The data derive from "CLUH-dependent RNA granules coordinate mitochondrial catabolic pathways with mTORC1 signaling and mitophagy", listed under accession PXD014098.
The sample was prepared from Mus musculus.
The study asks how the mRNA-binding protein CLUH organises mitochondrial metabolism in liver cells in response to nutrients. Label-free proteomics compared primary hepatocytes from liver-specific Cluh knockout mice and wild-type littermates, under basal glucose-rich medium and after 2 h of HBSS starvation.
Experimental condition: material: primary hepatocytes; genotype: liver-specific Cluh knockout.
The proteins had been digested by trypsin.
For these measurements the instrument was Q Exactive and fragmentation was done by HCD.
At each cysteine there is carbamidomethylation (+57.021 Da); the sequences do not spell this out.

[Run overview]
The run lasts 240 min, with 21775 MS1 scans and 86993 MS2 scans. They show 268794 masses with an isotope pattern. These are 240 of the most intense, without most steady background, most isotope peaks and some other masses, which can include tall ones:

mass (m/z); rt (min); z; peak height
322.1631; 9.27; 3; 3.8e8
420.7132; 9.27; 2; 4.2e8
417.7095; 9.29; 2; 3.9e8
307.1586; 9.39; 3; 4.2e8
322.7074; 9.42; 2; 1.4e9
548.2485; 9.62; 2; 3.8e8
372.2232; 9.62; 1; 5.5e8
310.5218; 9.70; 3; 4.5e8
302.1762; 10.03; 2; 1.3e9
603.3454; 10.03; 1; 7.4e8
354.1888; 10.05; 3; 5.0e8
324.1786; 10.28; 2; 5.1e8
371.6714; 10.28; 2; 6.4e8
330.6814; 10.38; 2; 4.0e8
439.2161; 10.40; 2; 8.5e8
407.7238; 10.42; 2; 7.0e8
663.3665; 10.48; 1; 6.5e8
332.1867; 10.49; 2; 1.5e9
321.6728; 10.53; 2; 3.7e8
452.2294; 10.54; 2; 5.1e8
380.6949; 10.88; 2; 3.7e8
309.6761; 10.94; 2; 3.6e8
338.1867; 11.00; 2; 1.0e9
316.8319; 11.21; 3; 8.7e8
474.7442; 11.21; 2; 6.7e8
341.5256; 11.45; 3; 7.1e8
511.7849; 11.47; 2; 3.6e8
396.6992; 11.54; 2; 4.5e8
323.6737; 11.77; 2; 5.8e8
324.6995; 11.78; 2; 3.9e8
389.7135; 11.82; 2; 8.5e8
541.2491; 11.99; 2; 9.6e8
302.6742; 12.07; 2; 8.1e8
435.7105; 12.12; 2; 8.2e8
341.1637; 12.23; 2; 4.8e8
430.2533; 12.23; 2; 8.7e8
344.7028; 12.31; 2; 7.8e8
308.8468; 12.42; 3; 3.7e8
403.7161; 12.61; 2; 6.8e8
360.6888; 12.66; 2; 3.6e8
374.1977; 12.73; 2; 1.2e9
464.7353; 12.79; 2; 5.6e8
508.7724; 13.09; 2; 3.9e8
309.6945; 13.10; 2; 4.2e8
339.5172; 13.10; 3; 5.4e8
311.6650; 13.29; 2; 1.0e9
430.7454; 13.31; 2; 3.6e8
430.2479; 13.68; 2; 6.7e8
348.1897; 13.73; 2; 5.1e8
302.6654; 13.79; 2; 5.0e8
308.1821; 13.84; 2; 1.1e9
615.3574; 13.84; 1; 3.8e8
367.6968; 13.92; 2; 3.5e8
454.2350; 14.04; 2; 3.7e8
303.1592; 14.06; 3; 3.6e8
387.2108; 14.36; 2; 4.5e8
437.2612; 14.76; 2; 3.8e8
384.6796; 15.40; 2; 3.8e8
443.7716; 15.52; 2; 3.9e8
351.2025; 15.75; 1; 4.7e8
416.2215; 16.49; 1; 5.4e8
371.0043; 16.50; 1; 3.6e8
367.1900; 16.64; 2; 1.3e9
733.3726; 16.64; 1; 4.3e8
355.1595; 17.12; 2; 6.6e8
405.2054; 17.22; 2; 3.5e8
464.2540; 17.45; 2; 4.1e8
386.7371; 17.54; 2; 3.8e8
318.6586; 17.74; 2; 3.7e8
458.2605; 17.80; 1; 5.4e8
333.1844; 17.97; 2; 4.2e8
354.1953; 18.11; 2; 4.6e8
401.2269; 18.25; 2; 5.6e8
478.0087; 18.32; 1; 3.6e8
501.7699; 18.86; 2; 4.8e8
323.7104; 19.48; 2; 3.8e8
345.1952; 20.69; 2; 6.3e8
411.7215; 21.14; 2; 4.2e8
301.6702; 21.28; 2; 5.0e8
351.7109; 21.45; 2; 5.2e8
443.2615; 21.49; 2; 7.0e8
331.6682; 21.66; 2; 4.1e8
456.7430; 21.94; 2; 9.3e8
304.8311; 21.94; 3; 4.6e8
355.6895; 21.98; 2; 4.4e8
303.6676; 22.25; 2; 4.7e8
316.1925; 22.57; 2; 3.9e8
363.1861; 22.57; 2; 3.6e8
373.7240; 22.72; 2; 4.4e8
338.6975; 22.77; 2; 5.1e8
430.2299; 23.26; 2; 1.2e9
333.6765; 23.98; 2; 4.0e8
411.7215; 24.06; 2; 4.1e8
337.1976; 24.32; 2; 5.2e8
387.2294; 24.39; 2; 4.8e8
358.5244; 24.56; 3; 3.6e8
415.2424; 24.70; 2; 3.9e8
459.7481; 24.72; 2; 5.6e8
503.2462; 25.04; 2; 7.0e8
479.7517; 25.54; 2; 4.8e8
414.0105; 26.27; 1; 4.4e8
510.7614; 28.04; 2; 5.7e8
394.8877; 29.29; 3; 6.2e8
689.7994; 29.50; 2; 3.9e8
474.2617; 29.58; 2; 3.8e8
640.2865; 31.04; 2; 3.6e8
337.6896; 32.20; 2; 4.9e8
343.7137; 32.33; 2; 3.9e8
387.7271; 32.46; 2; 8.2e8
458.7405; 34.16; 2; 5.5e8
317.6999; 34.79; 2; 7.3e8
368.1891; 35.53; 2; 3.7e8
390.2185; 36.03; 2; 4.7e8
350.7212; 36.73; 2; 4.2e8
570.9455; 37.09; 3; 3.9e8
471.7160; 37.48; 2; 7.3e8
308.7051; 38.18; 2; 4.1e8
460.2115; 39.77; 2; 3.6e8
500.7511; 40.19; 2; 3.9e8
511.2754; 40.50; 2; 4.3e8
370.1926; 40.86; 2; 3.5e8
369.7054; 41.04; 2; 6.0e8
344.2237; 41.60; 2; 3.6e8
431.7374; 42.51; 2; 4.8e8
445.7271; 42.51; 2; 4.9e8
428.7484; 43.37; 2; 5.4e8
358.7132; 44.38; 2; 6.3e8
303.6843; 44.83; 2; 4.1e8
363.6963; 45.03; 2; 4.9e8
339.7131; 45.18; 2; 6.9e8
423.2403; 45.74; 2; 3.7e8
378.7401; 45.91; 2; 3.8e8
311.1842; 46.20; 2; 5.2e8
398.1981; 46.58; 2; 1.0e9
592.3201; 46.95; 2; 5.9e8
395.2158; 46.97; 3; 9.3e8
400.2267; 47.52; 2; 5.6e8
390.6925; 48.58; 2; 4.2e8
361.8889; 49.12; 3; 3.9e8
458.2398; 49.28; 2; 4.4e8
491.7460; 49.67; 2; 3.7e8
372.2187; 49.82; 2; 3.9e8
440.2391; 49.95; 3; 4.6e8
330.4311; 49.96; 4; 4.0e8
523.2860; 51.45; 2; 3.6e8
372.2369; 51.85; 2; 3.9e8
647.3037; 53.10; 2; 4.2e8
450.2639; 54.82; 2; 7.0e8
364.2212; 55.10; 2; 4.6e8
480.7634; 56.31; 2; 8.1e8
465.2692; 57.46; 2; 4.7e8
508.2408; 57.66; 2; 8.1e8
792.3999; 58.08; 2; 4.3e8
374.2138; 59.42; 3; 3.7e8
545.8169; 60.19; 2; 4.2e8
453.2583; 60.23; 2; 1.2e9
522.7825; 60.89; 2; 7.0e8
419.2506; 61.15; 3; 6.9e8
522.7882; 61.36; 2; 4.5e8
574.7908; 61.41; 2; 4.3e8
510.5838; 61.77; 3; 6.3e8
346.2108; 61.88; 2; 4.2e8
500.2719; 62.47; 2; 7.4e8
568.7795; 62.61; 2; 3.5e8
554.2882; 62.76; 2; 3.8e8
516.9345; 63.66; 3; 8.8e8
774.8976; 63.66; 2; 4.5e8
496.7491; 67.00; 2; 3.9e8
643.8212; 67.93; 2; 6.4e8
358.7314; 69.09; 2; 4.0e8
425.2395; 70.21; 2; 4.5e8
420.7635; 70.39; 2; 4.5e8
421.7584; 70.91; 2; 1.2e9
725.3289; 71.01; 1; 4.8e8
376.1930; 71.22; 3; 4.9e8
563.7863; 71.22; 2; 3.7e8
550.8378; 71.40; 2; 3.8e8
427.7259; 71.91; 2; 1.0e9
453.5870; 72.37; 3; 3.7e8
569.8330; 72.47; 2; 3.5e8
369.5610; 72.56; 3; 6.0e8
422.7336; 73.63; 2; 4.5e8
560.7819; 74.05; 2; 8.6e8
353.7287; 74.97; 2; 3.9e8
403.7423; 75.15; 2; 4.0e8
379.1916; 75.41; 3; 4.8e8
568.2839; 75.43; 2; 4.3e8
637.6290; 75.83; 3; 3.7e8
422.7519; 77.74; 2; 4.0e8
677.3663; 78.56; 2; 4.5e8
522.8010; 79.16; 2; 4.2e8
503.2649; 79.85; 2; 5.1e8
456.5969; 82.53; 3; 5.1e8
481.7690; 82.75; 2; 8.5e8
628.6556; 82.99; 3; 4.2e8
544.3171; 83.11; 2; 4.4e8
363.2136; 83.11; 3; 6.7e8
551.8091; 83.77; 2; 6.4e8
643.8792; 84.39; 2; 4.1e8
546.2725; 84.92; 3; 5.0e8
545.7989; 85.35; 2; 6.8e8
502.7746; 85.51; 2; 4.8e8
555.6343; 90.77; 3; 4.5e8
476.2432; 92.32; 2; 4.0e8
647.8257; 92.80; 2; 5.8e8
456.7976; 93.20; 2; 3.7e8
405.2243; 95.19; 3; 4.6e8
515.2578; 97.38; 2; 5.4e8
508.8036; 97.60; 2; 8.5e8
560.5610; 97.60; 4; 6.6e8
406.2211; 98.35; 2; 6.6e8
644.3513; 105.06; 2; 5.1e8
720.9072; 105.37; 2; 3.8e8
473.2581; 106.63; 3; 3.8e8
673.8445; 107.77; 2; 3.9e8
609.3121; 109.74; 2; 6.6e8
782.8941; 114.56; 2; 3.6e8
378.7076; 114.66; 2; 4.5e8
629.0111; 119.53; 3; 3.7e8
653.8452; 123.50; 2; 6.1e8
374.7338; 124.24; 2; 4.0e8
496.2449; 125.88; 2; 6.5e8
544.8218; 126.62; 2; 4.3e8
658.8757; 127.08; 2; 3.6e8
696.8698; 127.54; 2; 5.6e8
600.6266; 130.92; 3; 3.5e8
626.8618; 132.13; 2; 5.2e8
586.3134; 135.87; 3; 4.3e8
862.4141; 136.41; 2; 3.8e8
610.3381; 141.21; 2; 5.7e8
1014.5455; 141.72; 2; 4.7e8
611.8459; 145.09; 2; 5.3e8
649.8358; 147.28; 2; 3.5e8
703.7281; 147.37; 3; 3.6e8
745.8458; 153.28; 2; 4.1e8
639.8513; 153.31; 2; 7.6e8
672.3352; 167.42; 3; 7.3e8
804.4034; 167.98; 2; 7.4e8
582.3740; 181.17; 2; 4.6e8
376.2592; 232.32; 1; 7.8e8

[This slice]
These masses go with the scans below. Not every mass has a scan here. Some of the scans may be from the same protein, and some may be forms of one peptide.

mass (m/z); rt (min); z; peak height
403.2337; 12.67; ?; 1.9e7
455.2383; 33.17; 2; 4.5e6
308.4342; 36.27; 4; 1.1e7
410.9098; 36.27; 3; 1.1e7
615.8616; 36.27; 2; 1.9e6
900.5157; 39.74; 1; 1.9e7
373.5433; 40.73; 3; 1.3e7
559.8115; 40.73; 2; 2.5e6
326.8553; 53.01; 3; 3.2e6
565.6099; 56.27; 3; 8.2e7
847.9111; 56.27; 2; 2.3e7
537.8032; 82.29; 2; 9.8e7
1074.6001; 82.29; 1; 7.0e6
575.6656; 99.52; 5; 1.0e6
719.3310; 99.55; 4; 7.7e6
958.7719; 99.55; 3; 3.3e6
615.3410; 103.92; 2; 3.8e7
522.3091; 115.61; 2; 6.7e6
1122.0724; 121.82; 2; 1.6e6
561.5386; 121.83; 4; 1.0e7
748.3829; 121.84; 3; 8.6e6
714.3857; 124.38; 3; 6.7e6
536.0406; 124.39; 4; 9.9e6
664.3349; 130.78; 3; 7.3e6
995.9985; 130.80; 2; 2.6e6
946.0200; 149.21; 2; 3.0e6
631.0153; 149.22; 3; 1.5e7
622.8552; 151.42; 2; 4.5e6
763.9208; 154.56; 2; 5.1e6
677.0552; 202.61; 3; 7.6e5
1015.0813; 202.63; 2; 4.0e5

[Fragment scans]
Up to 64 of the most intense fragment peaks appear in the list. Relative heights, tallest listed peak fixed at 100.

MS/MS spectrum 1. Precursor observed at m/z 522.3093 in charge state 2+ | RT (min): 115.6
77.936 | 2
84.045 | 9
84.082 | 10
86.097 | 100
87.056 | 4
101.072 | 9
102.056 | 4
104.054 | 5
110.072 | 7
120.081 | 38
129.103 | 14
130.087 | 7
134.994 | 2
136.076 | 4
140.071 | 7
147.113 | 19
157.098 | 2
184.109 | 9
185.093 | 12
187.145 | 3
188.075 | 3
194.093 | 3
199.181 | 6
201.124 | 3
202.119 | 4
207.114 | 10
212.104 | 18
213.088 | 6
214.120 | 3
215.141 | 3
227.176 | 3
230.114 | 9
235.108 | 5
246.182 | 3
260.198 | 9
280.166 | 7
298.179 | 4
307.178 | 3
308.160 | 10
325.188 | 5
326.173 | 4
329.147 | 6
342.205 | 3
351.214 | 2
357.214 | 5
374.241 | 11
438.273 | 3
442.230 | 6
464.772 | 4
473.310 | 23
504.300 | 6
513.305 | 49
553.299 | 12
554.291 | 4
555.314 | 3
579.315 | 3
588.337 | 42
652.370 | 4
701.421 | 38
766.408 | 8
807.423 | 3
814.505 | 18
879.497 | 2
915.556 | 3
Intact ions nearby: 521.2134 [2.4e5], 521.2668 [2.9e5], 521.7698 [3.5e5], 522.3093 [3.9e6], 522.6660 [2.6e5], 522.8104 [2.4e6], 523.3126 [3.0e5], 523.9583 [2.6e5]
Best hit: QTILDVNLK, 99%
Source protein: 3 beta-hydroxysteroid dehydrogenase/Delta 5-->4-isomerase type 3 (Hsd3b3, P26150) (or a close relative)
Peak labels:
* 147.113 = y1 +K
* 260.198 = y2 +L
* 374.241 = y3 +N
* 473.310 = y4 +V
* 588.337 = y5 +D
* 701.421 = y6 +L
* 351.214 = y6(2+)
* 814.505 = y7 +I
* 915.556 = y8 +T
* 230.114 = b2 +QT
* 129.103 = y1-18
* 130.087 = y1-17
* 357.214 = y3-17
* 342.205 = y6-18(2+)
* 212.104 = b2-18
* 213.088 = b2-17
* 325.188 = b3-18
* 326.173 = b3-17
* 438.273 = b4-18
* 553.299 = b5-18
* 652.370 = b6-18
* 766.408 = b7-18
* 879.497 = b8-18
* 101.072 = a1
* 202.119 = a2
* 513.305 = prec-18(2+)
* 187.145 = int TI-28
* 199.181 = int IL-28
* 214.120 = int VN
* 215.141 = int TI
* 227.176 = int IL
* 329.147 = int DVN
* 442.230 = int LDVN
* 84.045 = imm. Q-17
* 84.082 = imm. K-17
* 86.097 = imm. L/I
* 87.056 = imm. N

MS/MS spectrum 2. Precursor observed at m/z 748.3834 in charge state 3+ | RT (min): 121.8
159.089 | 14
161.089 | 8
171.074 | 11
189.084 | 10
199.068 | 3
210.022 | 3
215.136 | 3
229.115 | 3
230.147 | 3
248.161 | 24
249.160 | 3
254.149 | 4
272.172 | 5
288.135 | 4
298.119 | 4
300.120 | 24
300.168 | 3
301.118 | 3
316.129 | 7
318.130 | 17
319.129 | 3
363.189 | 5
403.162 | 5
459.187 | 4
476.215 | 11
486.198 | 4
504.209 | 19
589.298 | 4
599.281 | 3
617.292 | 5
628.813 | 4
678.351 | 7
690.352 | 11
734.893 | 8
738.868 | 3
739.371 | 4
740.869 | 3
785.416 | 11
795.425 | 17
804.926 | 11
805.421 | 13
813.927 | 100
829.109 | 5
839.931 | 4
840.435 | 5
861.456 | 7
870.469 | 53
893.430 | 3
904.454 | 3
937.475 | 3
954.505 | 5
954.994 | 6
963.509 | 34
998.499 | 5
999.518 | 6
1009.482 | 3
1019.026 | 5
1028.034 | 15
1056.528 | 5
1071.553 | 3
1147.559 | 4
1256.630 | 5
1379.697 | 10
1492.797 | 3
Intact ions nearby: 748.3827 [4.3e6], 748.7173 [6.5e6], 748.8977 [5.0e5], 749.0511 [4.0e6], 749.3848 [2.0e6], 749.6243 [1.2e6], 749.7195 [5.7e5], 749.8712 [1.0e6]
Best hit: TSEWIGTLVEQHRETLDTK, 99%
Source protein: 3 beta-hydroxysteroid dehydrogenase/Delta 5-->4-isomerase type 3 (Hsd3b3, P26150) (or a close relative)
Peak labels:
* 248.161 = y2 +TK
* 363.189 = y3 +D
* 999.518 = y8
* 1256.630 = y10 +EQ
* 628.813 = y10(2+)
* 678.351 = y11(2+) +V
* 734.893 = y12(2+) +L
* 785.416 = y13(2+) +T
* 813.927 = y14(2+) +G
* 870.469 = y15(2+) +I
* 963.509 = y16(2+) +W
* 1028.034 = y17(2+) +E
* 1071.553 = y18(2+) +S
* 318.130 = b3 +TSE
* 504.209 = b4 +W
* 617.292 = b5 +I
* 998.499 = b17(2+)
* 804.926 = y14-18(2+)
* 805.421 = y14-17(2+)
* 861.456 = y15-18(2+)
* 954.505 = y16-18(2+)
* 954.994 = y16-17(2+)
* 1019.026 = y17-18(2+)
* 300.120 = b3-18
* 486.198 = b4-18
* 599.281 = b5-18
* 476.215 = a4
* 589.298 = a5
* 288.135 = int EW-28
* 298.119 = int EW-18
* 316.129 = int EW
* 403.162 = int SEW

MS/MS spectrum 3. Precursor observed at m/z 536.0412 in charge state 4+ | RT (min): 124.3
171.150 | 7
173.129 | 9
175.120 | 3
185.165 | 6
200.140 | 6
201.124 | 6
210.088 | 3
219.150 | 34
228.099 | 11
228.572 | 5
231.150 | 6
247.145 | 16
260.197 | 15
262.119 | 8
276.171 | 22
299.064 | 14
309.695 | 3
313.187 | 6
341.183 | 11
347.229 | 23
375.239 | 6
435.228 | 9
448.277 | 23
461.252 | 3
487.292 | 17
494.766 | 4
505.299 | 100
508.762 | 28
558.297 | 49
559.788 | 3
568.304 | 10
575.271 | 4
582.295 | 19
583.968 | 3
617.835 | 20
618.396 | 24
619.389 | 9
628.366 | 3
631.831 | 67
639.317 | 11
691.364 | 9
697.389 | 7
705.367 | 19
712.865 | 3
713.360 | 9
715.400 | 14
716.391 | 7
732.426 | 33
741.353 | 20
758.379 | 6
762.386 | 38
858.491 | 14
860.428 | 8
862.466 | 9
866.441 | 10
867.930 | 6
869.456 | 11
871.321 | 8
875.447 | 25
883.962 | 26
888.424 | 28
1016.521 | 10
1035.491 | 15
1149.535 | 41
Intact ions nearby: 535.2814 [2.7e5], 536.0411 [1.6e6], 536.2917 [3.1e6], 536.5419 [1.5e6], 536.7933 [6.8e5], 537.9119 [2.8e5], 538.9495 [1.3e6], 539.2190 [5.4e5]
Best hit: VFKPETREQFFNLGTSIK, 99%
Source protein: 3 beta-hydroxysteroid dehydrogenase/Delta 5-->4-isomerase type 3 (Hsd3b3, P26150)
Peak labels:
* 260.197 = y2 +IK
* 347.229 = y3 +S
* 448.277 = y4 +T
* 505.299 = y5 +G
* 309.695 = y6(2+) +L
* 732.426 = y7 +N
* 883.962 = y15(2+)
* 247.145 = b2 +VF
* 375.239 = b3 +K
* 858.491 = b7
* 558.297 = b9(2+) +EQ
* 631.831 = b10(2+) +F
* 705.367 = b11(2+) +F
* 762.386 = b12(2+) +N
* 487.292 = y5-18
* 715.400 = y7-17
* 862.466 = y8-17
* 875.447 = y15-17(2+)
* 219.150 = a2
* 173.129 = int SI-28
* 201.124 = int SI
* 262.119 = int FN
* 276.171 = int FK
* 741.353 = int PETREQ

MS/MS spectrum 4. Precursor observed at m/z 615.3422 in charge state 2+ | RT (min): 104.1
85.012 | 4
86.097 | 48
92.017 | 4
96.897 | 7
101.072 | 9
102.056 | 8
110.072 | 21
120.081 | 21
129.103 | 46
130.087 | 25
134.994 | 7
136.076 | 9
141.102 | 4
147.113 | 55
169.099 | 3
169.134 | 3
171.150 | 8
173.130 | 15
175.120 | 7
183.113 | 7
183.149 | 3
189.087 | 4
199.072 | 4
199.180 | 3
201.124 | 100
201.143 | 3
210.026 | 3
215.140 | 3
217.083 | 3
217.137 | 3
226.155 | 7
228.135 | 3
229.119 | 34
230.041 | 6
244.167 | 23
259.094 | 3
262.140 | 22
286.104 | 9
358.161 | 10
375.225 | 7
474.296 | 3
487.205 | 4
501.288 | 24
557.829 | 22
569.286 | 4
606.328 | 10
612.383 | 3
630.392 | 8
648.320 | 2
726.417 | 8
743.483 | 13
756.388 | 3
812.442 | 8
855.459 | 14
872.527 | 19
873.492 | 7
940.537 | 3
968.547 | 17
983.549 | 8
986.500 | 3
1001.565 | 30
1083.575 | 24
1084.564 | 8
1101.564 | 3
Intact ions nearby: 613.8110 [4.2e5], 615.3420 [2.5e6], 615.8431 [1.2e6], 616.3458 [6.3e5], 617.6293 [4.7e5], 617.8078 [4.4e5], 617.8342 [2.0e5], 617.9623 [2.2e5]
Best hit: DLEEIRVLDK, 99%
Source protein: 3 beta-hydroxysteroid dehydrogenase/Delta 5-->4-isomerase type 3 (Hsd3b3, P26150) (or a close relative)
Peak labels:
* 147.113 = y1 +K
* 262.140 = y2 +D
* 375.225 = y3 +L
* 474.296 = y4 +V
* 630.392 = y5 +R
* 743.483 = y6 +I
* 872.527 = y7 +E
* 1001.565 = y8 +E
* 501.288 = y8(2+)
* 557.829 = y9(2+) +L
* 229.119 = b2 +DL
* 358.161 = b3 +E
* 487.205 = b4 +E
* 756.388 = b6 +IR
* 855.459 = b7 +V
* 968.547 = b8 +L
* 1083.575 = b9 +D
* 129.103 = y1-18
* 130.087 = y1-17
* 612.383 = y5-18
* 983.549 = y8-18
* 201.124 = a2
* 259.094 = int EE
* 86.097 = imm. L/I
* 102.056 = imm. E

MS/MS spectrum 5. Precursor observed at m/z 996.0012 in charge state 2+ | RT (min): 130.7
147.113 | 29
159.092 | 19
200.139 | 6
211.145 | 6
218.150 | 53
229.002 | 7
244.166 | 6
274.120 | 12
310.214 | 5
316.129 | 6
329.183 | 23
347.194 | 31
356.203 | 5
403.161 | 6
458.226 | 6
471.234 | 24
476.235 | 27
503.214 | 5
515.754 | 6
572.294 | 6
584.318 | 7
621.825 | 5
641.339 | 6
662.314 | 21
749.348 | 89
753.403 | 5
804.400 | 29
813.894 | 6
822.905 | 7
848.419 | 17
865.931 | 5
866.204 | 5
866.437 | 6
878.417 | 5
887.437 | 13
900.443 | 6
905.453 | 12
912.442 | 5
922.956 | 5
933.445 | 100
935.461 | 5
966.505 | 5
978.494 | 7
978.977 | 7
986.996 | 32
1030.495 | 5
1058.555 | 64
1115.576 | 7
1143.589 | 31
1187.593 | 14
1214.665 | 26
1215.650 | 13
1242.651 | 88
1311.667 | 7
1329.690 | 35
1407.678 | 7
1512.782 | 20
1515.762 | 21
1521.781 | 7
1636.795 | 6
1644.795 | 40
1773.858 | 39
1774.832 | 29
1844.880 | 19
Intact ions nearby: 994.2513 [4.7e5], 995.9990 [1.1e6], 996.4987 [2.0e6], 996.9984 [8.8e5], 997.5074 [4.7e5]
Best hit: AQRDLGYEPLVSWEEAK, 99%
Source protein: 3 beta-hydroxysteroid dehydrogenase/Delta 5-->4-isomerase type 3 (Hsd3b3, P26150) (or a close relative)
Peak labels:
* 147.113 = y1 +K
* 218.150 = y2 +A
* 347.194 = y3 +E
* 476.235 = y4 +E
* 662.314 = y5 +W
* 749.348 = y6 +S
* 848.419 = y7 +V
* 1058.555 = y9 +PL
* 1187.593 = y10 +E
* 1407.678 = y12 +GY
* 356.203 = b3 +AQR
* 471.234 = b4 +D
* 584.318 = b5 +L
* 641.339 = b6 +G
* 804.400 = b7 +Y
* 933.445 = b8 +E
* 1030.495 = b9 +P
* 515.754 = b9(2+)
* 1143.589 = b10 +L
* 572.294 = b10(2+)
* 1242.651 = b11 +V
* 621.825 = b11(2+)
* 1329.690 = b12 +S
* 1515.762 = b13 +W
* 1644.795 = b14 +E
* 822.905 = b14(2+)
* 1773.858 = b15 +E
* 887.437 = b15(2+)
* 1844.880 = b16 +A
* 922.956 = b16(2+)
* 200.139 = y2-18
* 329.183 = y3-18
* 458.226 = y4-18
* 1311.667 = b12-18
* 813.894 = b14-18(2+)
* 878.417 = b15-18(2+)
* 905.453 = a8
* 986.996 = prec-18(2+)
* 211.145 = int PL
* 274.120 = int SW
* 310.214 = int PLV
* 316.129 = int WE
* 403.161 = int SWE
* 159.092 = imm. W

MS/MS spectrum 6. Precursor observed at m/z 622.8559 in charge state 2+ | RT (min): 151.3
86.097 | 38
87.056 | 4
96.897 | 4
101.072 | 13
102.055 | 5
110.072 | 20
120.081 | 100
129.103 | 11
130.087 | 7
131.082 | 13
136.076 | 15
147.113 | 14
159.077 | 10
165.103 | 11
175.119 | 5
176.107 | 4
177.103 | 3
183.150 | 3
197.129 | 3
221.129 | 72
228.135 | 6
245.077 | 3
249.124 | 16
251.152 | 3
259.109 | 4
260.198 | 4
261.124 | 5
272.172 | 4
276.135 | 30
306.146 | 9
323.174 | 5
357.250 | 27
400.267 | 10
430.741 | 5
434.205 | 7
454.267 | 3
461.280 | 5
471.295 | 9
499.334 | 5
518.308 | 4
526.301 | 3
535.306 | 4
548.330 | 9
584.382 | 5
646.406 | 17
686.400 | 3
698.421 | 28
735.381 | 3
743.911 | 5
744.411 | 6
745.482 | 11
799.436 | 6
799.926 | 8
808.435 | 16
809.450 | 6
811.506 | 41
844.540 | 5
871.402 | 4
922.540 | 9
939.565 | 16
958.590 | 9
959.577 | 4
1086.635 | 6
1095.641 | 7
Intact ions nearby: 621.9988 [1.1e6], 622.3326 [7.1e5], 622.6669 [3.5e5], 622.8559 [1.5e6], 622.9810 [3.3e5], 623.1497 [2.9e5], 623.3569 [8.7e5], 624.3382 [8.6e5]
Best hit: SAFQINLNPLK, 99%
Source protein: Synaptophysin-like protein 1 (Sypl1, O09117)
Peak labels:
* 147.113 = y1 +K
* 260.198 = y2 +L
* 357.250 = y3 +P
* 471.295 = y4 +N
* 584.382 = y5 +L
* 698.421 = y6 +N
* 811.506 = y7 +I
* 939.565 = y8 +Q
* 1086.635 = y9 +F
* 159.077 = b2 +SA
* 306.146 = b3 +F
* 434.205 = b4 +Q
* 129.103 = y1-18
* 130.087 = y1-17
* 454.267 = y4-17
* 922.540 = y8-17
* 535.306 = y9-17(2+)
* 131.082 = a2
* 228.135 = int IN
* 276.135 = int FQ
* 86.097 = imm. L/I
* 87.056 = imm. N
* 101.072 = imm. Q
* 120.081 = imm. F
Likely interfering peptide: TFEDYLHNVVFVPRK, charge 3, m/z 622.00; its peaks: b2 249.124, y3 400.267, y4 499.334, y5 646.406, y7 844.540, y8 958.590, y9 1095.641

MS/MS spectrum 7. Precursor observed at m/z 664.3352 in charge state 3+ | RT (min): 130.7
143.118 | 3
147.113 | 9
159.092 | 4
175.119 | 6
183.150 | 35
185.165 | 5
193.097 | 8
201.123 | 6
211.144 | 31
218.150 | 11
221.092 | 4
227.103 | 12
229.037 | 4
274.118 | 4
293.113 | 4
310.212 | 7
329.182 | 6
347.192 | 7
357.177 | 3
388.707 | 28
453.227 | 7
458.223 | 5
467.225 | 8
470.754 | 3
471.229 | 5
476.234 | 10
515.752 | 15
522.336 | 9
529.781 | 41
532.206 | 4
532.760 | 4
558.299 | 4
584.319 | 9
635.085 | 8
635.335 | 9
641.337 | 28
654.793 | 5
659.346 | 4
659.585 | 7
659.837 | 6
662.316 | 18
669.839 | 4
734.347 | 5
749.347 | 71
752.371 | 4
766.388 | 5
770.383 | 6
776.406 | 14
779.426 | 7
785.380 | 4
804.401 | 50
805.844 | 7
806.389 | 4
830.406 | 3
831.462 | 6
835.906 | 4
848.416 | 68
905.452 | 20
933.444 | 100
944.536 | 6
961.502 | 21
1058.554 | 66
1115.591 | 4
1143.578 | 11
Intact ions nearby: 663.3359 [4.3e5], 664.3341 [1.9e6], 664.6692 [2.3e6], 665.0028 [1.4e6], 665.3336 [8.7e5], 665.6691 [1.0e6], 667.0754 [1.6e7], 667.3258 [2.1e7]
Same neutral mass as scan 5, in a different charge state and at about the same time. The peaks in common include scan 5's y1, y2, y3, y4, y5, y6, y7 and y9.
Best hit: AQRDLGYEPLVSWEEAK, 99%
Source protein: 3 beta-hydroxysteroid dehydrogenase/Delta 5-->4-isomerase type 3 (Hsd3b3, P26150) (or a close relative)
Peak labels:
* 147.113 = y1 +K
* 218.150 = y2 +A
* 347.192 = y3 +E
* 476.234 = y4 +E
* 662.316 = y5 +W
* 749.347 = y6 +S
* 848.416 = y7 +V
* 961.502 = y8 +L
* 1058.554 = y9 +P
* 529.781 = y9(2+)
* 471.229 = b4
* 584.319 = b5 +L
* 641.337 = b6 +G
* 804.401 = b7 +Y
* 933.444 = b8 +E
* 467.225 = b8(2+)
* 515.752 = b9(2+) +P
* 1143.578 = b10 +L
* 201.123 = y2-17
* 329.182 = y3-18
* 458.223 = y4-18
* 830.406 = y7-18
* 752.371 = y13-17(2+)
* 776.406 = a7
* 905.452 = a8
* 1115.591 = a10
* 183.150 = int PL-28
* 193.097 = int GY-28
* 211.144 = int PL
* 221.092 = int GY
* 227.103 = int EP
* 274.118 = int SW
* 293.113 = int YE
* 310.212 = int PLV
* 532.206 = int SWEE
* 159.092 = imm. W

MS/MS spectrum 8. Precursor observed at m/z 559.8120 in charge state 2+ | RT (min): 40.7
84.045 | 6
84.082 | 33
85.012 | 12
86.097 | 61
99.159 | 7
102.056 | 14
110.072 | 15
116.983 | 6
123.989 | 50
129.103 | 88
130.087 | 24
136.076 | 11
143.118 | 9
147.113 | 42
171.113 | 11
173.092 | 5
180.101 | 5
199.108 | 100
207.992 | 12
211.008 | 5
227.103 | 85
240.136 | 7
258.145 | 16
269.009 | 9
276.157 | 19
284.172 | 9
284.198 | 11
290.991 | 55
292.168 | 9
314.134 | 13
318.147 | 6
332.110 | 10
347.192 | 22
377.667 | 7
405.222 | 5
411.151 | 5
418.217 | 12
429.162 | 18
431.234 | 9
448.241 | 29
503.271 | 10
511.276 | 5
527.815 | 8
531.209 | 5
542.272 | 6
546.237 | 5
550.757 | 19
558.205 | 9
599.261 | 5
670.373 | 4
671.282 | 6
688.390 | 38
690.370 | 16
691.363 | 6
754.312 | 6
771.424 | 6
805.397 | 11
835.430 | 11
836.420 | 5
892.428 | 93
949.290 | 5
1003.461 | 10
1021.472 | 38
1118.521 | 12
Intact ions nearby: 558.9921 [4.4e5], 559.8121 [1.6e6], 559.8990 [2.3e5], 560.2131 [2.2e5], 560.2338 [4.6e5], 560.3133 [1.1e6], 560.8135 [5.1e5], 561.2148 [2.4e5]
Best hit: IGIM(+15.99)PGHIHK, 99%
Source protein: Succinate--CoA ligase [ADP/GDP-forming] subunit alpha, mitochondrial (Suclg1, Q9WUM5)
Peak labels:
* 147.113 = y1 +K
* 284.172 = y2 +H
* 688.390 = y6
* 835.430 = y7 +M(+15.99)
* 418.217 = y7(2+)
* 503.271 = y9(2+) +GI
* 171.113 = b2 +IG
* 284.198 = b3 +I
* 431.234 = b4 +M(+15.99)
* 129.103 = y1-18
* 130.087 = y1-17
* 771.424 = y7-64
* 143.118 = a2
* 527.815 = prec-64(2+)
* 318.147 = int GIM(+15.99)
* 84.082 = imm. K-17
* 86.097 = imm. L/I
* 110.072 = imm. H

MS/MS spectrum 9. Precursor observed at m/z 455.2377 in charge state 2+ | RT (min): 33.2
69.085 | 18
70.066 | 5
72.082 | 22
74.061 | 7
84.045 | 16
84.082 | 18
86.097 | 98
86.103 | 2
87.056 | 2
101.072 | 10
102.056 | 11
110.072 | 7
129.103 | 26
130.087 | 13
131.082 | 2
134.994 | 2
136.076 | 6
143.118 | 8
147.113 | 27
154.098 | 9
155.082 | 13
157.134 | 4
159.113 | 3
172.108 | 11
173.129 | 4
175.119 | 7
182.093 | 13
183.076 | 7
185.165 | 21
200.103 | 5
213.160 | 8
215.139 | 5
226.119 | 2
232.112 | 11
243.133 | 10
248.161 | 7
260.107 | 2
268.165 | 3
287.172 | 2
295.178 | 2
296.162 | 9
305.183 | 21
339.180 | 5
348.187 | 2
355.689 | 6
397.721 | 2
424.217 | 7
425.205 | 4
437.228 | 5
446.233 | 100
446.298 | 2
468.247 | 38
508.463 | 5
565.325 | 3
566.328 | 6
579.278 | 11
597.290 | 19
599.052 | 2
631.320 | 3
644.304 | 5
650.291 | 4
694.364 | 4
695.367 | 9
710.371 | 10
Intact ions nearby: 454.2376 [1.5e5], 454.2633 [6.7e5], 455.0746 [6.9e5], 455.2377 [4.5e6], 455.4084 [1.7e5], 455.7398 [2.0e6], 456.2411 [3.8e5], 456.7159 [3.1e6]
Best hit: QALEYGTK, 99%
Source protein: Succinate--CoA ligase [ADP/GDP-forming] subunit alpha, mitochondrial (Suclg1, Q9WUM5)
Peak labels:
* 147.113 = y1 +K
* 248.161 = y2 +T
* 305.183 = y3 +G
* 468.247 = y4 +Y
* 597.290 = y5 +E
* 710.371 = y6 +L
* 355.689 = y6(2+)
* 200.103 = b2 +QA
* 129.103 = y1-18
* 130.087 = y1-17
* 287.172 = y3-18
* 579.278 = y5-18
* 182.093 = b2-18
* 183.076 = b2-17
* 295.178 = b3-18
* 296.162 = b3-17
* 424.217 = b4-18
* 425.205 = b4-17
* 644.304 = b6-18
* 101.072 = a1
* 172.108 = a2
* 446.233 = prec-18(2+)
* 215.139 = int LE-28
* 243.133 = int LE
* 74.061 = imm. T
* 84.045 = imm. E-18
* 84.082 = imm. K-17
* 86.097 = imm. L/I
* 102.056 = imm. E
* 136.076 = imm. Y

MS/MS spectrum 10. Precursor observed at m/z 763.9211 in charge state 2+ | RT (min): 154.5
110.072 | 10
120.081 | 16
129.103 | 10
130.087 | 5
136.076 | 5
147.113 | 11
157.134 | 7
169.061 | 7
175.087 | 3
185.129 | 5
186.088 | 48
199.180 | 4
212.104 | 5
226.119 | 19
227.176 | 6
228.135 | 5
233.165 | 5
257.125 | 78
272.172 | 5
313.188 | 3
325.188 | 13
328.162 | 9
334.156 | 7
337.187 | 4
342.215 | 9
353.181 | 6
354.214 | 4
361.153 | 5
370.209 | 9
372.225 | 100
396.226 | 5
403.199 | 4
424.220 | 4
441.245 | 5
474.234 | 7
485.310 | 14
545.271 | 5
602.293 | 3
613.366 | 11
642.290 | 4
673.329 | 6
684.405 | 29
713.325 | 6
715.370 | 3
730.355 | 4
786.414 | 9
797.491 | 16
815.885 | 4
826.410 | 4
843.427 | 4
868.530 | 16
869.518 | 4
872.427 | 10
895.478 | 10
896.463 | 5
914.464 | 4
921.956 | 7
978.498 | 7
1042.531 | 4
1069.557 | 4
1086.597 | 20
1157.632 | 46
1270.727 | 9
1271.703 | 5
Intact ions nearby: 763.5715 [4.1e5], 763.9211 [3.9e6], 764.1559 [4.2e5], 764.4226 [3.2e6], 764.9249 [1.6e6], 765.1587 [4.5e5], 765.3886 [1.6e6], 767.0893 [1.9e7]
Best hit: none found

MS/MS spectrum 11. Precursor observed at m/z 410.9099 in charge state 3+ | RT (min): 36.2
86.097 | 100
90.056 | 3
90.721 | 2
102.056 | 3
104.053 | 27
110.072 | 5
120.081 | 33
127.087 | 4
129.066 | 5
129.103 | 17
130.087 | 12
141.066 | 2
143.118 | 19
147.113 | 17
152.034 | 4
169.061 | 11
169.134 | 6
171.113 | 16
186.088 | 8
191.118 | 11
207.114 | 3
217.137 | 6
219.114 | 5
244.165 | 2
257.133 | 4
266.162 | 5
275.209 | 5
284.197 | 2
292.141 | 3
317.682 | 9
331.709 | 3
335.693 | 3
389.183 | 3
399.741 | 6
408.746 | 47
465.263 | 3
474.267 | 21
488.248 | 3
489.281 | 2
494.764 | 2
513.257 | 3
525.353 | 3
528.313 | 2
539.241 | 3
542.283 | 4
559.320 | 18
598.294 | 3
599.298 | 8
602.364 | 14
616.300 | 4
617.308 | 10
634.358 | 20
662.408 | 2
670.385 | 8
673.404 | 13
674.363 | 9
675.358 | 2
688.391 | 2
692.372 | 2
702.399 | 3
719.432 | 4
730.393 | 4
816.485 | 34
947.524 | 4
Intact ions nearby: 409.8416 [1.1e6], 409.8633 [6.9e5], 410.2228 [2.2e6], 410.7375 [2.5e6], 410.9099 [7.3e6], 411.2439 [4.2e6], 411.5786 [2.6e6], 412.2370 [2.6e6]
Compared with scan 8, the neutral mass is about 112.10 Da heavier. The peaks in common include scan 8's b2, b3 and y1. Moved by the same mass, divided by the ion's charge: scan 8's y7 to 947.524 (y8 here), y7(2+) to 474.267 (y8(2+) here), y9(2+) to 559.320 (y10(2+) here).
Best hit: IGIMPGHIHKK, 99%
Source protein: Succinate--CoA ligase [ADP/GDP-forming] subunit alpha, mitochondrial (Suclg1, Q9WUM5)
Peak labels:
* 147.113 = y1 +K
* 275.209 = y2 +K
* 525.353 = y4 +IH
* 662.408 = y5 +H
* 331.709 = y5(2+)
* 719.432 = y6 +G
* 816.485 = y7 +P
* 408.746 = y7(2+)
* 947.524 = y8 +M
* 474.267 = y8(2+)
* 559.320 = y10(2+) +GI
* 171.113 = b2 +IG
* 284.197 = b3 +I
* 129.103 = y1-18
* 130.087 = y1-17
* 702.399 = y6-17
* 143.118 = a2
* 266.162 = int HK
* 292.141 = int PGH
* 542.283 = int PGHIH
* 86.097 = imm. L/I
* 104.053 = imm. M
* 110.072 = imm. H
Likely interfering peptide: FAIRADK, charge 2, m/z 410.74; its peaks: b2 219.114, y4 489.281, y5 602.364, y6 673.404, b6 674.363

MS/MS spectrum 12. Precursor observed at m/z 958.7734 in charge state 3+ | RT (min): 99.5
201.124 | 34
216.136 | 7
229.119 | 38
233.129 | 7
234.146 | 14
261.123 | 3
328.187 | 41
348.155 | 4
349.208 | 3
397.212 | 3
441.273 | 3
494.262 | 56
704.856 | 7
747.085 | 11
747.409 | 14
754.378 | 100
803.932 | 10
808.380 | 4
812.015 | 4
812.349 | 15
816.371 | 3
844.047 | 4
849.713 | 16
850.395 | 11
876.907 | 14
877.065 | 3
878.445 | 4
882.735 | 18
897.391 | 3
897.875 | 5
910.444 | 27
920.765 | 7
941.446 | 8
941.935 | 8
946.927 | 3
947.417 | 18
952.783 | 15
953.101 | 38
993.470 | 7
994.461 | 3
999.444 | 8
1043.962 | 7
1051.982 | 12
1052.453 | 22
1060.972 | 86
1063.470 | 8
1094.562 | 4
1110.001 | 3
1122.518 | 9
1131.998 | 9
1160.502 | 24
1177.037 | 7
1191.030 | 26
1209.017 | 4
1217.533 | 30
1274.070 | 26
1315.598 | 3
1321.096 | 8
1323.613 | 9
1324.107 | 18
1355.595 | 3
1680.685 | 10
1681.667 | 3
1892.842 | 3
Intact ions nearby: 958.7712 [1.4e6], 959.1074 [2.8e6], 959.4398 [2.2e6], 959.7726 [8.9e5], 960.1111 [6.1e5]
Best hit: DIVLNGHEDEHRESTWSDPYPYSK, 99%
Source protein: 3 beta-hydroxysteroid dehydrogenase/Delta 5-->4-isomerase type 3 (Hsd3b3, P26150)
Peak labels:
* 234.146 = y2 +SK
* 397.212 = y3 +Y
* 494.262 = y4 +P
* 754.378 = y6 +PY
* 808.380 = y13(2+)
* 876.907 = y14(2+) +H
* 941.446 = y15(2+) +E
* 1063.470 = y17(2+) +ED
* 1131.998 = y18(2+) +H
* 1160.502 = y19(2+) +G
* 1217.533 = y20(2+) +N
* 1274.070 = y21(2+) +L
* 849.713 = y21(3+)
* 1323.613 = y22(2+) +V
* 882.735 = y22(3+)
* 229.119 = b2 +DI
* 328.187 = b3 +V
* 441.273 = b4 +L
* 878.445 = b8
* 993.470 = b9 +D
* 1122.518 = b10 +E
* 816.371 = b14(2+)
* 1060.972 = b18(2+)
* 1191.030 = b20(2+) +PY
* 1321.096 = b22(2+) +PY
* 216.136 = y2-18
* 1209.017 = y20-17(2+)
* 994.461 = b17-18(2+)
* 1051.982 = b18-18(2+)
* 1052.453 = b18-17(2+)
* 1355.595 = b23-18(2+)
* 201.124 = a2
* 952.783 = prec-18(3+)
* 953.101 = prec-17(3+)
* 233.129 = int PY-28
* 261.123 = int PY
* 348.155 = int PYS
* 1324.107 = y22(2+) isotope

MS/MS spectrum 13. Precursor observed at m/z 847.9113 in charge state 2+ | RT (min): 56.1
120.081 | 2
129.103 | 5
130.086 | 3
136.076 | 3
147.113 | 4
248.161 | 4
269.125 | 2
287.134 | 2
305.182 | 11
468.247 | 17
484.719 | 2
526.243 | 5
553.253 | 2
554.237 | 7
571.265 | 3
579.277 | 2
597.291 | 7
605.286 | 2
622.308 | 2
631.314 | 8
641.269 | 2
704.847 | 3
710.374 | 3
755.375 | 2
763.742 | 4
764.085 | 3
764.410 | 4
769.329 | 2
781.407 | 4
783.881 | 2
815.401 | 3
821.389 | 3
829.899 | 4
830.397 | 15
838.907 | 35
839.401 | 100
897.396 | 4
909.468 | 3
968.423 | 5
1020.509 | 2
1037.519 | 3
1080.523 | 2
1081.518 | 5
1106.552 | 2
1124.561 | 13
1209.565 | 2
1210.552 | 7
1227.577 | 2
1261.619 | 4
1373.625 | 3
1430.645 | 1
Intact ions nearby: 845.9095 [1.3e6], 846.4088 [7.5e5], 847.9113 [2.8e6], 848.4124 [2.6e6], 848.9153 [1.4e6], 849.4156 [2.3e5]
Against scan 9, the neutral mass is about 785.35 Da heavier. Recurring here: that scan's y1, y2, y3, y4, y5 and y6.
Best hit: QGTFHSQQALEYGTK, 99%
Source protein: Succinate--CoA ligase [ADP/GDP-forming] subunit alpha, mitochondrial (Suclg1, Q9WUM5)
Peak labels:
* 147.113 = y1 +K
* 248.161 = y2 +T
* 305.182 = y3 +G
* 468.247 = y4 +Y
* 597.291 = y5 +E
* 710.374 = y6 +L
* 781.407 = y7 +A
* 909.468 = y8 +Q
* 1037.519 = y9 +Q
* 1124.561 = y10 +S
* 1261.619 = y11 +H
* 631.314 = y11(2+)
* 704.847 = y12(2+) +F
* 755.375 = y13(2+) +T
* 783.881 = y14(2+) +G
* 287.134 = b3 +QGT
* 571.265 = b5 +FH
* 1227.577 = b11
* 129.103 = y1-18
* 130.086 = y1-17
* 579.277 = y5-18
* 1020.509 = y9-17
* 1106.552 = y10-18
* 622.308 = y11-18(2+)
* 269.125 = b3-18
* 553.253 = b5-18
* 554.237 = b5-17
* 641.269 = b6-17
* 769.329 = b7-17
* 968.423 = b9-17
* 484.719 = b9-17(2+)
* 1080.523 = b10-18
* 1081.518 = b10-17
* 1209.565 = b11-18
* 1210.552 = b11-17
* 605.286 = b11-18(2+)
* 1373.625 = b12-17
* 1430.645 = b13-17
* 838.907 = prec-18(2+)
* 839.401 = prec-17(2+)
* 120.081 = imm. F
* 136.076 = imm. Y

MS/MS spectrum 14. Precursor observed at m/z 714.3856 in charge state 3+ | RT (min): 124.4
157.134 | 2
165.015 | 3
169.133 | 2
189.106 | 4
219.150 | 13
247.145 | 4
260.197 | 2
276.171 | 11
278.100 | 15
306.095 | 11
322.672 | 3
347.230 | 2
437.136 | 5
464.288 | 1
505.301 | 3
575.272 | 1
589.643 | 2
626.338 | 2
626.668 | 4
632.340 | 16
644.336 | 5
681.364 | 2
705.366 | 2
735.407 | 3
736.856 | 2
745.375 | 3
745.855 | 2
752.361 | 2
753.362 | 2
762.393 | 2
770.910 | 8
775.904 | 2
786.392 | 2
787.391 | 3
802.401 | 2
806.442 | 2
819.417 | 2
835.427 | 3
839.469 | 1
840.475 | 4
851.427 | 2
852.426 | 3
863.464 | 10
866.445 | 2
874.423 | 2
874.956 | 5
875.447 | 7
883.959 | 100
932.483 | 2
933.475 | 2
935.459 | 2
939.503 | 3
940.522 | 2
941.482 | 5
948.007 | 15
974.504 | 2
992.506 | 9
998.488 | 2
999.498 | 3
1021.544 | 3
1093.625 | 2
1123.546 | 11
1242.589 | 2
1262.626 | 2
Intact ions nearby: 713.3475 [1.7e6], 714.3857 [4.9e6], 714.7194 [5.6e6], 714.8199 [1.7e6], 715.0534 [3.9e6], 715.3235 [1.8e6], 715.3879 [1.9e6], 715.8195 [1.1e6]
Same neutral mass as scan 3, at another charge and at about the same time. The peaks in common include scan 3's b2, b11(2+), b12(2+), y2, y3, y5 and y15(2+).
Best hit: VFKPETREQFFNLGTSIK, 99%
Source protein: 3 beta-hydroxysteroid dehydrogenase/Delta 5-->4-isomerase type 3 (Hsd3b3, P26150)
Peak labels:
* 260.197 = y2 +IK
* 347.230 = y3 +S
* 505.301 = y5 +GT
* 770.910 = y13(2+)
* 835.427 = y14(2+) +E
* 883.959 = y15(2+) +P
* 589.643 = y15(3+)
* 948.007 = y16(2+) +K
* 632.340 = y16(3+)
* 1021.544 = y17(2+) +F
* 681.364 = y17(3+)
* 247.145 = b2 +VF
* 705.366 = b11(2+)
* 762.393 = b12(2+) +N
* 941.482 = b16(2+)
* 874.956 = y15-18(2+)
* 875.447 = y15-17(2+)
* 840.475 = b7-18
* 932.483 = b16-18(2+)
* 219.150 = a2
* 276.171 = int FK

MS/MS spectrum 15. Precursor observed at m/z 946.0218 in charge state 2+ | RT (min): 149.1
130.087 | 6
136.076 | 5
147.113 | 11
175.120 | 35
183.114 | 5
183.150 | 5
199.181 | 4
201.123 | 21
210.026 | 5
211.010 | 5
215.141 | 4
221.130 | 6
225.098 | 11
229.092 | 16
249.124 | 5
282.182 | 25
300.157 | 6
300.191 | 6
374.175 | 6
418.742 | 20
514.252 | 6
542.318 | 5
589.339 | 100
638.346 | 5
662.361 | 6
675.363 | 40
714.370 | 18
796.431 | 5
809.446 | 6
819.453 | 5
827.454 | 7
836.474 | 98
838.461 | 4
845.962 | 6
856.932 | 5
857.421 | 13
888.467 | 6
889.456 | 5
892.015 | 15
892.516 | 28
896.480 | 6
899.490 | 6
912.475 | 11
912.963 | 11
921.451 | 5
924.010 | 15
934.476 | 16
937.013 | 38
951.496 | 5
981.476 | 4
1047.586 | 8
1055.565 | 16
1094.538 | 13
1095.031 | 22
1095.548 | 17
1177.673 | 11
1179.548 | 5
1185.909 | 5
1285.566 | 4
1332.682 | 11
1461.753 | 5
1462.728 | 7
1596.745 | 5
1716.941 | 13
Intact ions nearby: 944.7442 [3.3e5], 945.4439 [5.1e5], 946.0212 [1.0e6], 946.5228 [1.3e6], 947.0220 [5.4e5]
Best hit: VTVLEGDILDTQYLRR, 99%
Source protein: 3 beta-hydroxysteroid dehydrogenase/Delta 5-->4-isomerase type 3 (Hsd3b3, P26150) (or a close relative)
Peak labels:
* 175.120 = y1 +R
* 836.474 = y6
* 951.496 = y7 +D
* 1177.673 = y9 +IL
* 589.339 = y9(2+)
* 675.363 = y11(2+) +GD
* 796.431 = y13(2+) +LE
* 845.962 = y14(2+) +V
* 896.480 = y15(2+) +T
* 201.123 = b2 +VT
* 300.191 = b3 +V
* 542.318 = b5 +LE
* 714.370 = b7 +GD
* 827.454 = b8 +I
* 1055.565 = b10 +LD
* 1716.941 = b15
* 819.453 = y6-17
* 934.476 = y7-17
* 638.346 = y10-17(2+)
* 1332.682 = y11-17
* 1461.753 = y12-17
* 183.114 = b2-18
* 282.182 = b3-18
* 809.446 = b8-18
* 937.013 = prec-18(2+)
* 300.157 = int LEG
* 136.076 = imm. Y

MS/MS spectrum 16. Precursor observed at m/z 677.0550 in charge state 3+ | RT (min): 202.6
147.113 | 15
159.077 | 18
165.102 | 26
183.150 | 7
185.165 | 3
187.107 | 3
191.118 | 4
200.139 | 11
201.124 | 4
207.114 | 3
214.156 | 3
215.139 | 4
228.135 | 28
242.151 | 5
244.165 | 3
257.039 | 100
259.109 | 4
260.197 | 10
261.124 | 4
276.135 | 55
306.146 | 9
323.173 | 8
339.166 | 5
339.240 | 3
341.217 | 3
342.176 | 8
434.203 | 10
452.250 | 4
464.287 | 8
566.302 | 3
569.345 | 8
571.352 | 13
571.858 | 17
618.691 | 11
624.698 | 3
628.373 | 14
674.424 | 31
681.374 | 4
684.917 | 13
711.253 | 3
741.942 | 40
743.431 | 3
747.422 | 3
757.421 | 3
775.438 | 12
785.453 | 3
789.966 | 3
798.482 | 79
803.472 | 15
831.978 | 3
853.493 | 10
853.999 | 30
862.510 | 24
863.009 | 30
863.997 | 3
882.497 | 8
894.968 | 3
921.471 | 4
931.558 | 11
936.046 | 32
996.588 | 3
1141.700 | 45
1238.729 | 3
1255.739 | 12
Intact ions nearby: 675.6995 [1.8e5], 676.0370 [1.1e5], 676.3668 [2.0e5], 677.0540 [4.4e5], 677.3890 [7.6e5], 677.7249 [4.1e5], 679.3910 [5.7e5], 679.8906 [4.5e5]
Against scan 6, this peptide measures about 784.45 Da heavier. Shared peaks include scan 6's b2, b3, b4, y1 and y2. Moved by the same mass: that scan's y3 to 1141.700 (y10 here), y4 to 1255.739 (y11 here).
Best hit: SAFQINLNPLKEPLGFIK, 99%
Source protein: Synaptophysin-like protein 1 (Sypl1, O09117)
Peak labels:
* 147.113 = y1 +K
* 260.197 = y2 +I
* 464.287 = y4 +GF
* 674.424 = y6 +PL
* 803.472 = y7 +E
* 931.558 = y8 +K
* 1141.700 = y10 +PL
* 571.352 = y10(2+)
* 1255.739 = y11 +N
* 628.373 = y11(2+)
* 684.917 = y12(2+) +L
* 741.942 = y13(2+) +N
* 798.482 = y14(2+) +I
* 862.510 = y15(2+) +Q
* 936.046 = y16(2+) +F
* 159.077 = b2 +SA
* 306.146 = b3 +F
* 434.203 = b4 +Q
* 785.453 = y7-18
* 1238.729 = y11-17
* 789.966 = y14-17(2+)
* 853.999 = y15-17(2+)
* 200.139 = int IN-28
* 214.156 = int QI-28
* 228.135 = int IN
* 242.151 = int QI
* 276.135 = int FQ
* 339.240 = int PLK
* 341.217 = int INL
* 342.176 = int NLN
* 571.858 = y10(2+) isotope
* 863.009 = y15(2+) isotope

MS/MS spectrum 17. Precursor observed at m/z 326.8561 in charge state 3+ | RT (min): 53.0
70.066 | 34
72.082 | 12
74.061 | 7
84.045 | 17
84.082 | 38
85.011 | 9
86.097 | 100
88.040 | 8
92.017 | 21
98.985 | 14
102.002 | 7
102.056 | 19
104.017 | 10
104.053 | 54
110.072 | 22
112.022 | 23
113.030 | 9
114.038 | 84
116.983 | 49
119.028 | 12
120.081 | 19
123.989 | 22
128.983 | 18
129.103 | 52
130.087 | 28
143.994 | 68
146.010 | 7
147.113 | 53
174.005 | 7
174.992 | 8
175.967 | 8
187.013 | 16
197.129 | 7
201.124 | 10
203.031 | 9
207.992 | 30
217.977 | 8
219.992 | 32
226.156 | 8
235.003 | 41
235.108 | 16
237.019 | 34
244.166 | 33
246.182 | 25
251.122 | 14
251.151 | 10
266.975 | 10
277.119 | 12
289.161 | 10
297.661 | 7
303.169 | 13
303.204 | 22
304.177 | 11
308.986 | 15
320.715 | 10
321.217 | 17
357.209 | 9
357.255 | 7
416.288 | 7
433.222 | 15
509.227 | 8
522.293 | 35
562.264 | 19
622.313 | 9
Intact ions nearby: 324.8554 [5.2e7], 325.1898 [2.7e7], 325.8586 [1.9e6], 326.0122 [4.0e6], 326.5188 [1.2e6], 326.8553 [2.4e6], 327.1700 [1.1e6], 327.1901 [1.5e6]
Best hit: RFEELGVK as its M+1 isotope, 75% or LHSFHIPK, 20%
The evidence is split between these peptides.
Source protein: Lactoylglutathione lyase (Glo1, Q9CPU0), if the peptide is right
Peak labels, taking the likeliest candidate:
* 147.113 = y1 +K
* 74.061 = y1(2+)
* 246.182 = y2 +V
* 303.204 = y3 +G
* 416.288 = y4 +L
* 304.177 = b2 +RF
* 433.222 = b3 +E
* 562.264 = b4 +E
* 129.103 = y1-18
* 130.087 = y1-17
* 72.082 = imm. V
* 84.045 = imm. E-18
* 84.082 = imm. K-17
* 86.097 = imm. L/I
* 102.056 = imm. E
* 120.081 = imm. F

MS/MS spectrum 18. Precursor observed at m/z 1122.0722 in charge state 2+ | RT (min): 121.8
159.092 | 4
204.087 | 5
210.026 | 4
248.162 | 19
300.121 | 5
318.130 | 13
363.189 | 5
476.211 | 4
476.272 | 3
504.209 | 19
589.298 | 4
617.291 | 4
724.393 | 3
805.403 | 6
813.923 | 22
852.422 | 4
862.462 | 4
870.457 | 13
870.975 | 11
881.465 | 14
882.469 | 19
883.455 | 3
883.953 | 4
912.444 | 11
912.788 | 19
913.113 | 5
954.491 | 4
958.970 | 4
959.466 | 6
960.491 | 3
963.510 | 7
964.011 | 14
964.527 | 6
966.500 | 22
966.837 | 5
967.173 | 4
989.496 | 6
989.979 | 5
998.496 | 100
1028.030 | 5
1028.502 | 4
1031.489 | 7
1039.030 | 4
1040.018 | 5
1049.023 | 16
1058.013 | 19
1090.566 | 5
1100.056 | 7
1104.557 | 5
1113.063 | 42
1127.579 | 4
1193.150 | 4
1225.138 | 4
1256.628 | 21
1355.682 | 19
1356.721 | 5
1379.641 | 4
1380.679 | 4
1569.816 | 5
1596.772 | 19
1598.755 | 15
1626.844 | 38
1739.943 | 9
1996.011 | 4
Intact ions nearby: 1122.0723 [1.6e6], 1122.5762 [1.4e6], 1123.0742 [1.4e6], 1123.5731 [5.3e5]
The same neutral mass as scan 2, in a different charge state and at about the same time. Shared peaks include that scan's b17(2+), y2, y3, y10, y14(2+), y15(2+), y16(2+) and y17(2+).
Best hit: TSEWIGTLVEQHRETLDTK, 99%
Source protein: 3 beta-hydroxysteroid dehydrogenase/Delta 5-->4-isomerase type 3 (Hsd3b3, P26150) (or a close relative)
Peak labels:
* 248.162 = y2 +TK
* 363.189 = y3 +D
* 476.272 = y4 +L
* 862.462 = y7 +RET
* 1127.579 = y9 +QH
* 1256.628 = y10 +E
* 1355.682 = y11 +V
* 1569.816 = y13 +TL
* 1626.844 = y14 +G
* 813.923 = y14(2+)
* 1739.943 = y15 +I
* 870.457 = y15(2+)
* 963.510 = y16(2+) +W
* 1028.030 = y17(2+) +E
* 318.130 = b3 +TSE
* 504.209 = b4 +W
* 617.291 = b5 +I
* 1996.011 = b17
* 998.496 = b17(2+)
* 1049.023 = b18(2+) +T
* 805.403 = y14-17(2+)
* 954.491 = y16-18(2+)
* 300.121 = b3-18
* 989.496 = b17-18(2+)
* 989.979 = b17-17(2+)
* 1040.018 = b18-18(2+)
* 476.211 = a4
* 589.298 = a5
* 1113.063 = prec-18(2+)
* 159.092 = imm. W
* 964.011 = y16(2+) isotope

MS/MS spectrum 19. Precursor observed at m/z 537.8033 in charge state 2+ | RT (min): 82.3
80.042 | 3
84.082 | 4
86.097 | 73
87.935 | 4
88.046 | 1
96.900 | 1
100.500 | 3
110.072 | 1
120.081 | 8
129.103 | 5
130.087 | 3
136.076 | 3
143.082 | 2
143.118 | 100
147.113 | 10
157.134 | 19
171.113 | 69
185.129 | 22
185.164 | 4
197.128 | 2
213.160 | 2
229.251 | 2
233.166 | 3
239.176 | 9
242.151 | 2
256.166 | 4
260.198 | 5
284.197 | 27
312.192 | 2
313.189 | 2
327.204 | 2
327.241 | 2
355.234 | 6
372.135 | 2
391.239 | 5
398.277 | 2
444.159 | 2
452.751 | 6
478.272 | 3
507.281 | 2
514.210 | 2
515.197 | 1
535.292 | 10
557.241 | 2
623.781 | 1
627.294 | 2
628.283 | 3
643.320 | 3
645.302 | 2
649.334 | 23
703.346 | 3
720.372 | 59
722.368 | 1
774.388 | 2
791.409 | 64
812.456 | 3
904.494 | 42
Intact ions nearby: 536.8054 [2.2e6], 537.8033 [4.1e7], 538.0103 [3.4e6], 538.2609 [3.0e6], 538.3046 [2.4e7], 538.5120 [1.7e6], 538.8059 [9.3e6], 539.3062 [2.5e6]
Best hit: AVLAANGSMLK, 99%
Source protein: 3 beta-hydroxysteroid dehydrogenase/Delta 5-->4-isomerase type 3 (Hsd3b3, P26150) (or a close relative)
Peak labels:
* 147.113 = y1 +K
* 260.198 = y2 +L
* 391.239 = y3 +M
* 478.272 = y4 +S
* 535.292 = y5 +G
* 649.334 = y6 +N
* 720.372 = y7 +A
* 791.409 = y8 +A
* 904.494 = y9 +L
* 452.751 = y9(2+)
* 171.113 = b2 +AV
* 284.197 = b3 +L
* 355.234 = b4 +A
* 129.103 = y1-18
* 130.087 = y1-17
* 703.346 = y7-17
* 774.388 = y8-17
* 143.118 = a2
* 327.241 = a4
* 143.082 = int AA
* 157.134 = int LA-28
* 185.129 = int LA
* 185.164 = int VL-28
* 213.160 = int VL
* 256.166 = int LAA
* 84.082 = imm. K-17
* 86.097 = imm. L/I

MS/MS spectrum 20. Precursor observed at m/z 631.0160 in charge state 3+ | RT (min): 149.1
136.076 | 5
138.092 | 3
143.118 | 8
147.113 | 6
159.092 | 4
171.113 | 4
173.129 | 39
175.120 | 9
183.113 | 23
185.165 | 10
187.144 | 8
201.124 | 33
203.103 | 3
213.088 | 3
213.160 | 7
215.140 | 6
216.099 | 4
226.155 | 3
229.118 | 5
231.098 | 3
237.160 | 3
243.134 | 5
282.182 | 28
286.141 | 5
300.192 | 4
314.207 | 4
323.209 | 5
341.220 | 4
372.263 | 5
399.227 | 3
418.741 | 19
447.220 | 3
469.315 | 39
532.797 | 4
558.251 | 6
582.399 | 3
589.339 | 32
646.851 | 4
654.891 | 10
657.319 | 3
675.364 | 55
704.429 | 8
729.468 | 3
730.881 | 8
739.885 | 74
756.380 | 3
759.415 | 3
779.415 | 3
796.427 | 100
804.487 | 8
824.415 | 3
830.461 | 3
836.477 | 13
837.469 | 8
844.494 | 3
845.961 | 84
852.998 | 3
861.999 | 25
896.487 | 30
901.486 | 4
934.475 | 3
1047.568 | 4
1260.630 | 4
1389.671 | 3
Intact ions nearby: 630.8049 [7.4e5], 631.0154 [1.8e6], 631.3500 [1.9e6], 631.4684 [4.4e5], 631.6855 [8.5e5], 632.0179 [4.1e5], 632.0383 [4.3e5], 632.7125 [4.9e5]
Same neutral mass as scan 15, at another charge and at about the same time. Recurring here: scan 15's b3, y1, y6, y9(2+), y11(2+), y13(2+), y14(2+) and y15(2+).
Best hit: VTVLEGDILDTQYLRR, 99%
Source protein: 3 beta-hydroxysteroid dehydrogenase/Delta 5-->4-isomerase type 3 (Hsd3b3, P26150) (or a close relative)
Peak labels:
* 175.120 = y1 +R
* 836.477 = y6
* 418.741 = y6(2+)
* 532.797 = y8(2+) +LD
* 589.339 = y9(2+) +I
* 646.851 = y10(2+) +D
* 675.364 = y11(2+) +G
* 739.885 = y12(2+) +E
* 796.427 = y13(2+) +L
* 845.961 = y14(2+) +V
* 896.487 = y15(2+) +T
* 201.124 = b2 +VT
* 300.192 = b3 +V
* 934.475 = y7-17
* 1047.568 = y8-17
* 730.881 = y12-18(2+)
* 183.113 = b2-18
* 282.182 = b3-18
* 173.129 = a2
* 185.165 = int VL-28
* 213.160 = int VL
* 215.140 = int LE-28
* 229.118 = int DI
* 243.134 = int LE
* 286.141 = int GDI
* 314.207 = int TVL
* 399.227 = int VLEG
* 136.076 = imm. Y

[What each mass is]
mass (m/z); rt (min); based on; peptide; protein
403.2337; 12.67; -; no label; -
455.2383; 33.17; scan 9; QALEYGTK; Suclg1
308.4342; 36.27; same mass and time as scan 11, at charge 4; IGIMPGHIHKK; Suclg1
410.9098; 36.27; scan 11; IGIMPGHIHKK; Suclg1
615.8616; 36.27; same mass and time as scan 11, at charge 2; IGIMPGHIHKK; Suclg1
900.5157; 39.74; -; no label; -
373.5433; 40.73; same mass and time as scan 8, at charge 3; IGIM(+15.99)PGHIHK; Suclg1
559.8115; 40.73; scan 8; IGIM(+15.99)PGHIHK; Suclg1
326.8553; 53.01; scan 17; RFEELGVK as its M+1 isotope (uncertain); Glo1, if the peptide is right
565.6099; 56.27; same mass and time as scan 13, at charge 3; QGTFHSQQALEYGTK; Suclg1
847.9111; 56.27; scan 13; QGTFHSQQALEYGTK; Suclg1
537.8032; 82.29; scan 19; AVLAANGSMLK; Hsd3b3 (or a close relative)
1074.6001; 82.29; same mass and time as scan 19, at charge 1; AVLAANGSMLK; Hsd3b3 (or a close relative)
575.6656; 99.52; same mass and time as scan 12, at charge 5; DIVLNGHEDEHRESTWSDPYPYSK; Hsd3b3
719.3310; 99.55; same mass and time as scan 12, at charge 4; DIVLNGHEDEHRESTWSDPYPYSK; Hsd3b3
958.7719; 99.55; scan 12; DIVLNGHEDEHRESTWSDPYPYSK; Hsd3b3
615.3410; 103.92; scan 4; DLEEIRVLDK; Hsd3b3 (or a close relative)
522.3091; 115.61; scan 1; QTILDVNLK; Hsd3b3 (or a close relative)
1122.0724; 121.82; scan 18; TSEWIGTLVEQHRETLDTK; Hsd3b3 (or a close relative)
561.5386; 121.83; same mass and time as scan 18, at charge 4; TSEWIGTLVEQHRETLDTK; Hsd3b3 (or a close relative)
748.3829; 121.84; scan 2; TSEWIGTLVEQHRETLDTK; Hsd3b3 (or a close relative)
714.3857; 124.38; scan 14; VFKPETREQFFNLGTSIK; Hsd3b3
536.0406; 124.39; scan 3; VFKPETREQFFNLGTSIK; Hsd3b3
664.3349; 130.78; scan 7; AQRDLGYEPLVSWEEAK; Hsd3b3 (or a close relative)
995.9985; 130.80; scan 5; AQRDLGYEPLVSWEEAK; Hsd3b3 (or a close relative)
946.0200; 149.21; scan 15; VTVLEGDILDTQYLRR; Hsd3b3 (or a close relative)
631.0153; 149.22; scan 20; VTVLEGDILDTQYLRR; Hsd3b3 (or a close relative)
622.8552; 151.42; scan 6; SAFQINLNPLK; Sypl1
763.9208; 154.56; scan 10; no label; -
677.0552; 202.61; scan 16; SAFQINLNPLKEPLGFIK; Sypl1
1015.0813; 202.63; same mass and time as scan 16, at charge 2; SAFQINLNPLKEPLGFIK; Sypl1

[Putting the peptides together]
- Scans 1, 2, 3, 4, 5, 7, 12, 14, 15, 18, 19 and 20: 8 peptides of 3 beta-hydroxysteroid dehydrogenase/Delta 5-->4-isomerase type 3 (Hsd3b3, P26150). These scans cover residues 28-71, 95-103, 136-159, 165-175, 334-350 and 353-371 of its 373 residues. 6 of the peptides could also come from a close relative.
- Scans 6 and 16: 2 peptides of Synaptophysin-like protein 1 (Sypl1, O09117). These scans cover residues 20-37 of its 261 residues.
- Scans 8, 9, 11 and 13: 4 peptides of Succinate--CoA ligase [ADP/GDP-forming] subunit alpha, mitochondrial (Suclg1, Q9WUM5). These scans cover residues 67-81 and 183-193 of its 346 residues.